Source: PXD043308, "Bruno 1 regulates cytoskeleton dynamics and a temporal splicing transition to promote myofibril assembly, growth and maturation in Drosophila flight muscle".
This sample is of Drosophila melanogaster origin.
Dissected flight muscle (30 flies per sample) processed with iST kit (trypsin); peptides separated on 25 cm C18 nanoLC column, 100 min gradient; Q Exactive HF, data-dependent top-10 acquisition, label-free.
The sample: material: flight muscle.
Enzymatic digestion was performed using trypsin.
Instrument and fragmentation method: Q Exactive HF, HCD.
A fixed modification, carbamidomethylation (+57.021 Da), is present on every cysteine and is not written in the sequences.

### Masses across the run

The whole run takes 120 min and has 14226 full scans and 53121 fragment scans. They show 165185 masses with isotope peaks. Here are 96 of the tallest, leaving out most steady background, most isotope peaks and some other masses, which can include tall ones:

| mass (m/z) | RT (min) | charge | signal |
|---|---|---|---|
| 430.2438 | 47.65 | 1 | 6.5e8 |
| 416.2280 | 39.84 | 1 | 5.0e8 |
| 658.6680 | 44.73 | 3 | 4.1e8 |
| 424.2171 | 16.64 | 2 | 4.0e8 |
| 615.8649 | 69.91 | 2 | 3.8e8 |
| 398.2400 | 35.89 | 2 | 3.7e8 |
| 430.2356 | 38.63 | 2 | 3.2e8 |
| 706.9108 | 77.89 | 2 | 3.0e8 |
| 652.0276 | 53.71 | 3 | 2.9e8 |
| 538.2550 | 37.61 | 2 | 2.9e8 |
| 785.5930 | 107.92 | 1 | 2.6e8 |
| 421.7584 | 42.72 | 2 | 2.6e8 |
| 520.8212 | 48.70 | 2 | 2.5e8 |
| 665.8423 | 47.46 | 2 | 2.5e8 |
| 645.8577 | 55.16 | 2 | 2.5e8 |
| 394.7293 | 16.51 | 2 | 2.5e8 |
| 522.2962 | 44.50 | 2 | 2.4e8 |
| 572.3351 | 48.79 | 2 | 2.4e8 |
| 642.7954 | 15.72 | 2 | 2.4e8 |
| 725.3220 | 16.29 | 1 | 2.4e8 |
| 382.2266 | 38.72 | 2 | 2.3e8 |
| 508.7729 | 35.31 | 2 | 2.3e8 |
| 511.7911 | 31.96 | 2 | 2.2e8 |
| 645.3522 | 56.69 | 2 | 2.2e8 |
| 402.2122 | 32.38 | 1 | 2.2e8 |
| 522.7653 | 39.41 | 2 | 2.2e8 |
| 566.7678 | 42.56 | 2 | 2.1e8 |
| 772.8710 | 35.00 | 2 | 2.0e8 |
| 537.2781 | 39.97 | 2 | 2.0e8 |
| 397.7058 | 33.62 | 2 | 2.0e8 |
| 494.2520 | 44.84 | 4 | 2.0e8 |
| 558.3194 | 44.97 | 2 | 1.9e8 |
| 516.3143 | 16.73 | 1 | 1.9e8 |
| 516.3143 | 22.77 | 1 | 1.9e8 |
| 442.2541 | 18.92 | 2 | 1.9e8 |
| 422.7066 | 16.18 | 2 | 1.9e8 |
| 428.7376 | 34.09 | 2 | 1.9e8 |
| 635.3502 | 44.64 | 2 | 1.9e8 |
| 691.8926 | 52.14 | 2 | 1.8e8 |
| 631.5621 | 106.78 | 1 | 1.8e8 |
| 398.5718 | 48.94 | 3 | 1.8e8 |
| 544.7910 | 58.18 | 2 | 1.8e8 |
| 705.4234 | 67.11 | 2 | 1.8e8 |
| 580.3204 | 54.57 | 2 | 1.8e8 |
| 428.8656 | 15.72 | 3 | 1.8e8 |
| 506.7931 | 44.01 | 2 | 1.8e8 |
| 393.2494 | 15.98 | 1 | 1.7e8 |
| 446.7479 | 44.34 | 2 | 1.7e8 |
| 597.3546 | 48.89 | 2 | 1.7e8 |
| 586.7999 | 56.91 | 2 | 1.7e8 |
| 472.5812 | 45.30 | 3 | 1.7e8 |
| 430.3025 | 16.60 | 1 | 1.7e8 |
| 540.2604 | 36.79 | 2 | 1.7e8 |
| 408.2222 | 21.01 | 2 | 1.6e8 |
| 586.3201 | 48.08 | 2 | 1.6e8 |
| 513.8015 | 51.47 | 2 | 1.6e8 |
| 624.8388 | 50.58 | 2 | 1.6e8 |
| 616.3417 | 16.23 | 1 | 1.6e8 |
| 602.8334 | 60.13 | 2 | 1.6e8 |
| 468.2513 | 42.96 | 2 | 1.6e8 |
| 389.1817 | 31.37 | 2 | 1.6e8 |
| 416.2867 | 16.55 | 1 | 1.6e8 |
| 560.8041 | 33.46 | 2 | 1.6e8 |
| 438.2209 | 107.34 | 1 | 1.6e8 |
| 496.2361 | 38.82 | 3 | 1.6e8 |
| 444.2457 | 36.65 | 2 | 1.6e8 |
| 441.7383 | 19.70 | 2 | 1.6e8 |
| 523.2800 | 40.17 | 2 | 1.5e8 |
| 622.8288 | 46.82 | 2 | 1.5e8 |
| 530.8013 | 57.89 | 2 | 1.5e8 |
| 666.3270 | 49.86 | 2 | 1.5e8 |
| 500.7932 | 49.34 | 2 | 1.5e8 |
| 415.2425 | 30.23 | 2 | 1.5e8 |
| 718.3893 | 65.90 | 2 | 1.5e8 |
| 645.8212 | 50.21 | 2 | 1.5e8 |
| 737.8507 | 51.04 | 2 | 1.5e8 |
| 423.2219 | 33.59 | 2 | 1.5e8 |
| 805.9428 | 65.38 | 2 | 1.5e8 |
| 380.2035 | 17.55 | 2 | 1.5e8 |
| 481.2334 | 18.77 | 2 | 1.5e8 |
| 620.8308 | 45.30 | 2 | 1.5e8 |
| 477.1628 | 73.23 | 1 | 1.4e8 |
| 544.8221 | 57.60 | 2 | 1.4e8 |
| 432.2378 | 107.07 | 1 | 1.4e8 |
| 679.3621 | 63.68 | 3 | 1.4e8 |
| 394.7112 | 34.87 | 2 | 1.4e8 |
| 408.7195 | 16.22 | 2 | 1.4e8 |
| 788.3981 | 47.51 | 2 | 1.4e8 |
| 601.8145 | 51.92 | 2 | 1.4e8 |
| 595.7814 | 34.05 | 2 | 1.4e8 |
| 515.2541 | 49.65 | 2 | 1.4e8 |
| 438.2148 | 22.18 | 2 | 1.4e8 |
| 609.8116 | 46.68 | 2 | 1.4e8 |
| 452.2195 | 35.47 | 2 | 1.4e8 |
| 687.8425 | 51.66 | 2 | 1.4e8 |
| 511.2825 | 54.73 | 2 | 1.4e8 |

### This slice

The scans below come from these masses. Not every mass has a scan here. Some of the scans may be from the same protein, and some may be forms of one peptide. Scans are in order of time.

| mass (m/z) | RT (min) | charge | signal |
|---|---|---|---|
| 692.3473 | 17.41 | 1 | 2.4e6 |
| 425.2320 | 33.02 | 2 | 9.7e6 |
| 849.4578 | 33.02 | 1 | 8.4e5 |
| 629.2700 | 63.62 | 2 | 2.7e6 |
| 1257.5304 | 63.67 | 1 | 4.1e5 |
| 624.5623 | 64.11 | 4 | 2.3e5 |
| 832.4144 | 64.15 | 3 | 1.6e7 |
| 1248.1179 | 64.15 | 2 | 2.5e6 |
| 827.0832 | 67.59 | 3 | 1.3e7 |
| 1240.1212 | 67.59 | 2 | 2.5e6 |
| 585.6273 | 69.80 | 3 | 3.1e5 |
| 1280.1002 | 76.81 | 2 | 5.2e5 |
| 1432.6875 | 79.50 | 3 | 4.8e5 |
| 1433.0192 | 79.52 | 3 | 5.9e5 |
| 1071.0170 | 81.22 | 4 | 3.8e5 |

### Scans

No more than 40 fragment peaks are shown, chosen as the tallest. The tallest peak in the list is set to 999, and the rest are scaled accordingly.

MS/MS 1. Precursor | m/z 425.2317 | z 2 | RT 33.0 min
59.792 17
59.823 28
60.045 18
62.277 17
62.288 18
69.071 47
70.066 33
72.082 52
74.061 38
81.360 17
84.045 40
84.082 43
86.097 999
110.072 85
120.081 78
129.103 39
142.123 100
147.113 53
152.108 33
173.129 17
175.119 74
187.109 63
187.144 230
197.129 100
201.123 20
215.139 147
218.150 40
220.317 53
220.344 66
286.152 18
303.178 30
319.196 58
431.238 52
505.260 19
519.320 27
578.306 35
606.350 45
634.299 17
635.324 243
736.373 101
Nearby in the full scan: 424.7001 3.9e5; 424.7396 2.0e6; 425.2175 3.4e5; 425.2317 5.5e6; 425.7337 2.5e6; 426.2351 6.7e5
Explained peaks: 175.119 y_1 +R | 303.178 y_2 +Q | 431.238 y_3 +Q | 578.306 y_4 +F | 635.324 y_5 +G | 736.373 y_6 +T | 215.139 b_2 +IT | 286.152 y_2-17 | 197.129 b_2-18 | 187.144 a_2 | 74.061 imm(T) | 84.045 imm(Q-17) | 86.097 imm(L/I) | 120.081 imm(F)
Likeliest peptide: ITGFQQR, probability 0.99

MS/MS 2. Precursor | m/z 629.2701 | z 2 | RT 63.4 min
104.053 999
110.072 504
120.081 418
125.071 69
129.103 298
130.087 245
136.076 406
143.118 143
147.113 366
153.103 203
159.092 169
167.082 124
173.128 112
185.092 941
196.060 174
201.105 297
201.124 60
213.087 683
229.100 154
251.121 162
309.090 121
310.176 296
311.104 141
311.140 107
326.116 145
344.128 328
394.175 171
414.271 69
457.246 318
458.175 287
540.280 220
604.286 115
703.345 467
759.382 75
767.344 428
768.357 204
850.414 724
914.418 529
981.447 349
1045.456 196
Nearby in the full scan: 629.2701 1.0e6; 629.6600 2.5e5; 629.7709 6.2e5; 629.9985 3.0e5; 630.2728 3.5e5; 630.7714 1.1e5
Explained peaks: 147.113 y_1 +K | 310.176 y_2 +Y | 457.246 y_3 +F | 604.286 y_4 +M[+15.9949] | 767.344 y_5 +Y | 914.418 y_6 +F | 1045.456 y_7 +M | 213.087 b_2 +DP | 344.128 b_3 +M | 129.103 y_1-18 | 130.087 y_1-17 | 540.280 y_4-64 | 703.345 y_5-64 | 850.414 y_6-64 | 326.116 b_3-18 | 185.092 a_2 | 201.105 PM-28 internal | 229.100 PM internal | 311.104 YM[+15.9949] internal | 311.140 FY internal | 458.175 FYM[+15.9949] internal | 104.053 imm(M) | 120.081 imm(F) | 136.076 imm(Y)
Likeliest peptide: DPMFYM[+15.9949]FYK, probability 0.99

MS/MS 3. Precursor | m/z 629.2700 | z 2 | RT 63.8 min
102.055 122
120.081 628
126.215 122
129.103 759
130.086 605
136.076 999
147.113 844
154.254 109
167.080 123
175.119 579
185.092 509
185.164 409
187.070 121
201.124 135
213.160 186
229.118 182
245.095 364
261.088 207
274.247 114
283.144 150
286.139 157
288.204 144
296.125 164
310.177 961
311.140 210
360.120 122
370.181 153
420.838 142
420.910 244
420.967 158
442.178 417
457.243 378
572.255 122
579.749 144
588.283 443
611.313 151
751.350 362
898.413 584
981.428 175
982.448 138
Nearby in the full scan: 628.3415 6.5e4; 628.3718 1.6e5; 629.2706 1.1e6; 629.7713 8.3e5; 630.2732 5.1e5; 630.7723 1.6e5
Same precursor as scan 2 and at about the same time. A modification may sit on another residue here, which would move the fragments between the two sites. Shared peaks include that scan's y_1, y_2 and y_3.
Explained peaks: 147.113 y_1 +K | 310.177 y_2 +Y | 457.243 y_3 +F | 588.283 y_4 +M | 751.350 y_5 +Y | 898.413 y_6 +F | 360.120 b_3 +DPM[+15.9949] | 129.103 y_1-18 | 130.086 y_1-17 | 296.125 b_3-64 | 185.092 a_2 | 245.095 PM[+15.9949] internal | 283.144 FY-28 internal | 311.140 FY internal | 442.178 FYM internal | 120.081 imm(F) | 136.076 imm(Y)
Likeliest peptide: DPM[+15.9949]FYMFYK, probability 0.99

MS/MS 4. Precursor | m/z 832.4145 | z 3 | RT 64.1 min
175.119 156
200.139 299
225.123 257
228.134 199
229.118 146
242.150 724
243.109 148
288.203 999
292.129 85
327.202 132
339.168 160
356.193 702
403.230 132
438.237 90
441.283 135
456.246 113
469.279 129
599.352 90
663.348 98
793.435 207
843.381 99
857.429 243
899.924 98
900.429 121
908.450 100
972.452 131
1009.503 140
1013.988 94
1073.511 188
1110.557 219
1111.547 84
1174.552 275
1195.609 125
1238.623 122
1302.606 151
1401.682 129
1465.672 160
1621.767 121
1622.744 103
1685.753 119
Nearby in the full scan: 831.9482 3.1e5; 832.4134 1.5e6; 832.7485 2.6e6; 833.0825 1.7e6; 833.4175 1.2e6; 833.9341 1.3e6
Explained peaks: 175.119 y_1 +R | 288.203 y_2 +L | 403.230 y_3 +D | 663.348 y_5 +M[+15.9949]I | 857.429 y_7 +GH | 972.452 y_8 +D | 1073.511 y_9 +T | 1174.552 y_10 +T | 1302.606 y_11 +Q | 1465.672 y_12 +Y | 1685.753 y_14 +GY | 843.381 y_14^2 | 899.924 y_15^2 +L | 1013.988 y_17^2 +VE | 242.150 b_2 +IQ | 356.193 b_3 +N | 469.279 b_4 +I | 599.352 y_5-64 | 793.435 y_7-64 | 1009.503 y_9-64 | 1110.557 y_10-64 | 1401.682 y_12-64 | 225.123 b_2-17 | 339.168 b_3-17 | 1621.767 b_14-17 | 441.283 a_4 | 200.139 NI-28 internal | 228.134 NI internal | 229.118 VE internal | 243.109 QN internal | 292.129 YQ internal | 327.202 NIV internal | 456.246 NIVE internal | 900.429 y_15^2 13C
Likeliest peptide: IQNIVELGYYQTTDGHM[+15.9949]IDLR, probability 0.99

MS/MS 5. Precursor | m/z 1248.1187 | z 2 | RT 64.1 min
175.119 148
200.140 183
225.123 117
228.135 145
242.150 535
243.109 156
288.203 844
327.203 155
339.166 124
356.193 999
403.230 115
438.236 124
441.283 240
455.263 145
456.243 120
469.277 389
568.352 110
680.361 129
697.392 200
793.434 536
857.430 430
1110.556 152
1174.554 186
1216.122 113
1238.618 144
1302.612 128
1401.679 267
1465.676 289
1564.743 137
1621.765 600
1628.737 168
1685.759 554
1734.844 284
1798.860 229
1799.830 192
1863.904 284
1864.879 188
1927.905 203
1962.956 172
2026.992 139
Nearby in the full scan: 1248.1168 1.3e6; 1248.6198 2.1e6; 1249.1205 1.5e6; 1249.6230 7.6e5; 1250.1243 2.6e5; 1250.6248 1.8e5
The same neutral mass as scan 4, at another charge and at about the same time. The peaks in common include that scan's y_1, y_2, y_3, y_7, y_10, y_11, y_12 and y_14.
Explained peaks: 175.119 y_1 +R | 288.203 y_2 +L | 403.230 y_3 +D | 857.430 y_7 | 1174.554 y_10 +TTD | 1302.612 y_11 +Q | 1465.676 y_12 +Y | 1628.737 y_13 +Y | 1685.759 y_14 +G | 1798.860 y_15 +L | 242.150 b_2 +IQ | 356.193 b_3 +N | 469.277 b_4 +I | 568.352 b_5 +V | 697.392 b_6 +E | 793.434 y_7-64 | 1110.556 y_10-64 | 1238.618 y_11-64 | 1401.679 y_12-64 | 1564.743 y_13-64 | 1734.844 y_15-64 | 1962.956 y_17-64 | 225.123 b_2-17 | 339.166 b_3-17 | 680.361 b_6-17 | 1621.765 b_14-17 | 441.283 a_4 | 1216.122 prec-64^2 | 200.140 NI-28 internal | 228.135 NI internal | 243.109 QN internal | 327.203 NIV internal | 455.263 QNIV internal | 456.243 NIVE internal
Likeliest peptide: IQNIVELGYYQTTDGHM[+15.9949]IDLR, probability 0.99

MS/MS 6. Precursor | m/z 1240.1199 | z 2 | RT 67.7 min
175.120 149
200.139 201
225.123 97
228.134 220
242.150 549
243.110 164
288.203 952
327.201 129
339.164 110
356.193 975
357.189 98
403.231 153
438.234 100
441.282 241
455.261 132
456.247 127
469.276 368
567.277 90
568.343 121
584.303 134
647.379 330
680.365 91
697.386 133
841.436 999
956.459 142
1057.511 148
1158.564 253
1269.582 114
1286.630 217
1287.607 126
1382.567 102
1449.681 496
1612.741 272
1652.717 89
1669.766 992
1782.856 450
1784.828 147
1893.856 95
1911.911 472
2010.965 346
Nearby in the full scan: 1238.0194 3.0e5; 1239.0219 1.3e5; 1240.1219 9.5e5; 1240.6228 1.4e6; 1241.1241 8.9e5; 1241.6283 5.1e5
Relative to scan 4, the neutral mass is about 16.00 Da lighter. The peaks in common include that scan's b_2, b_3, b_4, y_1, y_2 and y_3. Moved by the same mass: that scan's y_7 to 841.436, y_8 to 956.459, y_9 to 1057.511, y_10 to 1158.564, y_11 to 1286.630.
Explained peaks: 175.120 y_1 +R | 288.203 y_2 +L | 403.231 y_3 +D | 841.436 y_7 | 956.459 y_8 +D | 1057.511 y_9 +T | 1158.564 y_10 +T | 1286.630 y_11 +Q | 1449.681 y_12 +Y | 1612.741 y_13 +Y | 1669.766 y_14 +G | 1782.856 y_15 +L | 1911.911 y_16 +E | 2010.965 y_17 +V | 242.150 b_2 +IQ | 356.193 b_3 +N | 469.276 b_4 +I | 568.343 b_5 +V | 697.386 b_6 +E | 1269.582 y_11-17 | 1652.717 y_14-17 | 1893.856 y_16-18 | 225.123 b_2-17 | 339.164 b_3-17 | 680.365 b_6-17 | 441.282 a_4 | 200.139 NI-28 internal | 228.134 NI internal | 243.110 QN internal | 327.201 NIV internal | 455.261 QNIV internal | 456.247 NIVE internal
Likeliest peptide: IQNIVELGYYQTTDGHMIDLR, probability 0.99

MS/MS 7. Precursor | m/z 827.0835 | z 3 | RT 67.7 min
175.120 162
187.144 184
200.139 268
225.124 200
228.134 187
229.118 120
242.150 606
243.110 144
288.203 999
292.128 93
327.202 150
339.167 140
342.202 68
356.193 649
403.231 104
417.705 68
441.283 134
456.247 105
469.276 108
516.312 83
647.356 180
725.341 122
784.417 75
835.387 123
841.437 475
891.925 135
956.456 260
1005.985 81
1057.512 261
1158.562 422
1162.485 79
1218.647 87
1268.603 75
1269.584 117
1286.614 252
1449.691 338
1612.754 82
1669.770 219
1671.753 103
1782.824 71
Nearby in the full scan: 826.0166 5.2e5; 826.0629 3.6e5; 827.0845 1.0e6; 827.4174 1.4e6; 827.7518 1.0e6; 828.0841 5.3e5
Same neutral mass as scan 6, at another charge and at about the same time. The peaks in common include that scan's y_8, y_9, y_10, y_11, y_12, y_13, y_14 and y_15.
Explained peaks: 175.120 y_1 +R | 288.203 y_2 +L | 403.231 y_3 +D | 516.312 y_4 +I | 647.356 y_5 +M | 784.417 y_6 +H | 841.437 y_7 +G | 956.456 y_8 +D | 1057.512 y_9 +T | 1158.562 y_10 +T | 1286.614 y_11 +Q | 1449.691 y_12 +Y | 725.341 y_12^2 | 1612.754 y_13 +Y | 1669.770 y_14 +G | 835.387 y_14^2 | 1782.824 y_15 +L | 891.925 y_15^2 | 1005.985 y_17^2 +VE | 242.150 b_2 +IQ | 356.193 b_3 +N | 469.276 b_4 +I | 1268.603 y_11-18 | 1269.584 y_11-17 | 225.124 b_2-17 | 339.167 b_3-17 | 441.283 a_4 | 200.139 NI-28 internal | 228.134 NI internal | 229.118 VE internal | 243.110 QN internal | 292.128 YQ internal | 327.202 NIV internal | 342.202 IVE internal | 456.247 NIVE internal
Likeliest peptide: IQNIVELGYYQTTDGHMIDLR, probability 0.99

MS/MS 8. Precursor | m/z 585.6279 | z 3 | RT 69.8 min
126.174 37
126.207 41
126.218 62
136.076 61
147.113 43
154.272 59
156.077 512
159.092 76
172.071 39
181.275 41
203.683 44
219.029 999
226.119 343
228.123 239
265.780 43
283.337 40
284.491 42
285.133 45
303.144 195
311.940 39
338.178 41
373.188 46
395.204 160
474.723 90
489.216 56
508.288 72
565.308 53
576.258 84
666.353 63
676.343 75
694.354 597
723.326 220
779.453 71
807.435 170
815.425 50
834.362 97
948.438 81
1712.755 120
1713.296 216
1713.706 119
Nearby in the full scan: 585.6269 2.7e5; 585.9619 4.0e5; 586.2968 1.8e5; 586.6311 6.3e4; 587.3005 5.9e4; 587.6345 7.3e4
Explained peaks: 156.077 y_1 +H | 303.144 y_2 +F | 576.258 y_4 +SW | 723.326 y_5 +F | 948.438 y_7 +PQ | 474.723 y_7^2 | 338.178 b_3 +LSH | 395.204 b_4 +G | 508.288 b_5 +L | 565.308 b_6 +G | 694.354 b_7 +E | 807.435 b_8 +I | 285.133 y_2-18 | 834.362 y_6-17 | 676.343 b_7-18 | 666.353 a_7 | 226.119 PQ internal | 373.188 PQF internal | 159.092 imm(W)
Likeliest peptide: LSHGLGEIPQFSWFH, probability 0.99

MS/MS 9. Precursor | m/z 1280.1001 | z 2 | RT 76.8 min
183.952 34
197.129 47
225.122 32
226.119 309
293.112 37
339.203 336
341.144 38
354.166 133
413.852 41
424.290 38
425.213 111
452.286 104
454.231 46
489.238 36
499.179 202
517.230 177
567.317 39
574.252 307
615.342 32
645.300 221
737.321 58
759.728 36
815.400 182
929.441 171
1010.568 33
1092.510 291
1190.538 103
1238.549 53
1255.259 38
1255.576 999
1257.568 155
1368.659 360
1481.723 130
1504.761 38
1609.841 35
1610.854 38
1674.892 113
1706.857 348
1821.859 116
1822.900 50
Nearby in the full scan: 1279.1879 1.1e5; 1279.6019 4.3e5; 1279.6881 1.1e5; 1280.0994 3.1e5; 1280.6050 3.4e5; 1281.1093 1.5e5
Explained peaks: 425.213 y_3 +SYR | 645.300 y_5 +GY | 815.400 y_7 +GI | 929.441 y_8 +N | 1092.510 y_9 +Y | 1255.576 y_10 +Y | 1368.659 y_11 +I | 1481.723 y_12 +L | 1706.857 y_14 +PQ | 1821.859 y_15 +D | 1238.549 y_10-17 | 225.122 b_2-17 | 354.166 b_3-17 | 454.231 b_4-64 | 226.119 PQ internal | 339.203 PQL internal | 341.144 DPQ internal | 452.286 PQLI internal
Likeliest peptide: QIEM[+15.9949]GYDPQLIYYNGIGYSYR, probability 0.99

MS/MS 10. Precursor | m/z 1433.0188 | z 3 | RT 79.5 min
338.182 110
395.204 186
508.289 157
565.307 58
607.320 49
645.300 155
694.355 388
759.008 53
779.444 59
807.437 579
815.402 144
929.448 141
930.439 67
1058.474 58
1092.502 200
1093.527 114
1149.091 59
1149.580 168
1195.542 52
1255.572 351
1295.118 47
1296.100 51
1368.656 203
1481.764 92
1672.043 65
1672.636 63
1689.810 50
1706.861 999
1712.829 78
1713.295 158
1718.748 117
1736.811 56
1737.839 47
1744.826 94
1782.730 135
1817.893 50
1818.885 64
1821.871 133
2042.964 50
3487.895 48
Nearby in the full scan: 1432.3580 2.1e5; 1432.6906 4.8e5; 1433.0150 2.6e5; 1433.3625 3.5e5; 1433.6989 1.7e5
Explained peaks: 645.300 y_5 | 815.402 y_7 +GI | 929.448 y_8 +N | 1092.502 y_9 +Y | 1255.572 y_10 +Y | 1368.656 y_11 +I | 1481.764 y_12 +L | 1706.861 y_14 +PQ | 1821.871 y_15 +D | 1744.826 y_28^2 | 338.182 b_3 +LSH | 395.204 b_4 +G | 508.289 b_5 +L | 565.307 b_6 +G | 694.355 b_7 +E | 807.437 b_8 +I | 1295.118 b_22^2 | 1689.810 y_14-17 | 779.444 a_8
Likeliest peptide: LSHGLGEIPQFSWFHQIEM[+15.9949]GYDPQLIYYNGIGYSYR as its M+2 isotope, probability 0.85 or something else, probability 0.15

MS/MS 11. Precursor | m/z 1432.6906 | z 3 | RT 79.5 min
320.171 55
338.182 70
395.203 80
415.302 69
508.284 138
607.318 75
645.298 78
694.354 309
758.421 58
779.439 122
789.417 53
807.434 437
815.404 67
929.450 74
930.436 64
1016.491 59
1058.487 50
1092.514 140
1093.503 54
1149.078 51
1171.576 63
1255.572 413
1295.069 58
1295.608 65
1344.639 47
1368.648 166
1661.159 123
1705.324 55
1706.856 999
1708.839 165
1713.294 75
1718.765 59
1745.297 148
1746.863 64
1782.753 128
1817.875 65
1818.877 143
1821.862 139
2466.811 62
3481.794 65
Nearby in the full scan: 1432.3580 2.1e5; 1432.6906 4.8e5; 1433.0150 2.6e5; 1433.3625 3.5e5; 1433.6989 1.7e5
Explained peaks: 645.298 y_5 | 815.404 y_7 +GI | 929.450 y_8 +N | 1092.514 y_9 +Y | 1255.572 y_10 +Y | 1368.648 y_11 +I | 1706.856 y_14 +PQL | 1821.862 y_15 +D | 1745.297 y_28^2 | 338.182 b_3 +LSH | 395.203 b_4 +G | 508.284 b_5 +L | 694.354 b_7 +GE | 807.434 b_8 +I | 1713.294 y_28-64^2 | 320.171 b_3-18 | 789.417 b_8-18 | 779.439 a_8
Likeliest peptide: LSHGLGEIPQFSWFHQ[+0.9840]IEM[+15.9949]GYDPQLIYYNGIGYSYR, probability 0.35 or LSHGLGEIPQ[+0.9840]FSWFHQIEM[+15.9949]GYDPQLIYYNGIGYSYR, probability 0.30 or LSHGLGEIPQFSWFHQIEM[+15.9949]GYDPQLIYYNGIGYSYR as its M+1 isotope, probability 0.25

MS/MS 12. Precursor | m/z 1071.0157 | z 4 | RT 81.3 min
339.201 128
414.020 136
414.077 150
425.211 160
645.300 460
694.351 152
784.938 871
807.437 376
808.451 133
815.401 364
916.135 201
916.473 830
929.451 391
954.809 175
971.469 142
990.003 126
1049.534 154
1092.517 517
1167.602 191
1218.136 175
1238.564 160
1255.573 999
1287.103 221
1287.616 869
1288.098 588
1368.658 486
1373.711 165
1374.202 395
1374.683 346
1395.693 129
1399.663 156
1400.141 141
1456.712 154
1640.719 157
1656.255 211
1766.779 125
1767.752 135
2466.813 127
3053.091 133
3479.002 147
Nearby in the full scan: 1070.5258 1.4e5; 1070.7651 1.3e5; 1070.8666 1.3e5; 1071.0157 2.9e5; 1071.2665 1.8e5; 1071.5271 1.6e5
Explained peaks: 425.211 y_3 +SYR | 645.300 y_5 +GY | 815.401 y_7 +GI | 929.451 y_8 +N | 1092.517 y_9 +Y | 1255.573 y_10 +Y | 1368.658 y_11 +I | 694.351 b_7 | 807.437 b_8 +I | 1287.103 b_22^2 | 1399.663 b_24^2 +PQ | 1238.564 y_10-17 | 339.201 IPQ internal | 1287.616 b_22^2 13C
Likeliest peptide: LSHGLGEIPQFSWFHQIEMGYDPQLIYYNGIGYSYR as its M+2 isotope, probability 0.65 or LSHGLGEIPQFSWFHQ[+0.9840]IEMGYDPQLIYYNGIGYSYR as its M+1 isotope, probability 0.05 or LSHGLGEIPQFSWFHQIEMGYDPQ[+0.9840]LIYYNGIGYSYR as its M+1 isotope, probability 0.05 or LSHGLGEIPQ[+0.9840]FSWFHQIEMGYDPQLIYYNGIGYSYR as its M+1 isotope, probability 0.05

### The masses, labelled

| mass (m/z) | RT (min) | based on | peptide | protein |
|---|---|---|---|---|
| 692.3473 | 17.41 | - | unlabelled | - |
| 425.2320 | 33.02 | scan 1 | ITGFQQR | Lsp1alpha |
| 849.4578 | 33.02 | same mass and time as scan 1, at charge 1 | ITGFQQR | Lsp1alpha |
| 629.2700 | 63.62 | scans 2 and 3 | DPMFYM[+15.9949]FYK | Lsp1alpha |
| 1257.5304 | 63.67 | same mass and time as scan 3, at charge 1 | DPM[+15.9949]FYMFYK | Lsp1alpha |
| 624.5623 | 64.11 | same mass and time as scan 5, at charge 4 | IQNIVELGYYQTTDGHM[+15.9949]IDLR | Lsp1alpha |
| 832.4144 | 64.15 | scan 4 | IQNIVELGYYQTTDGHM[+15.9949]IDLR | Lsp1alpha |
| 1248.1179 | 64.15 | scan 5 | IQNIVELGYYQTTDGHM[+15.9949]IDLR | Lsp1alpha |
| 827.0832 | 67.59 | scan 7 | IQNIVELGYYQTTDGHMIDLR | Lsp1alpha |
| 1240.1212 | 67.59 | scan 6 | IQNIVELGYYQTTDGHMIDLR | Lsp1alpha |
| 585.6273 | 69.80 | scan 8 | LSHGLGEIPQFSWFH | Lsp1alpha |
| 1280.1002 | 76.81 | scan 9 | QIEM[+15.9949]GYDPQLIYYNGIGYSYR | Lsp1alpha |
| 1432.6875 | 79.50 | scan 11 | LSHGLGEIPQFSWFHQ[+0.9840]IEM[+15.9949]GYDPQLIYYNGIGYSYR (uncertain) | Lsp1alpha |
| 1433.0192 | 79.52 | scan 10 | LSHGLGEIPQFSWFHQIEM[+15.9949]GYDPQLIYYNGIGYSYR as its M+2 isotope | Lsp1alpha |
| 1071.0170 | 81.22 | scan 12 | LSHGLGEIPQFSWFHQIEMGYDPQLIYYNGIGYSYR as its M+2 isotope (uncertain) | Lsp1alpha |

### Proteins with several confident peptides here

- Scans 1, 2, 3, 4, 5, 6, 7, 8, 9, 10, 11 and 12: 6 peptides of Larval serum protein 1 alpha chain (Lsp1alpha, P11995). These scans cover residues 370-405, 423-450 and 509-517 of its 816 residues.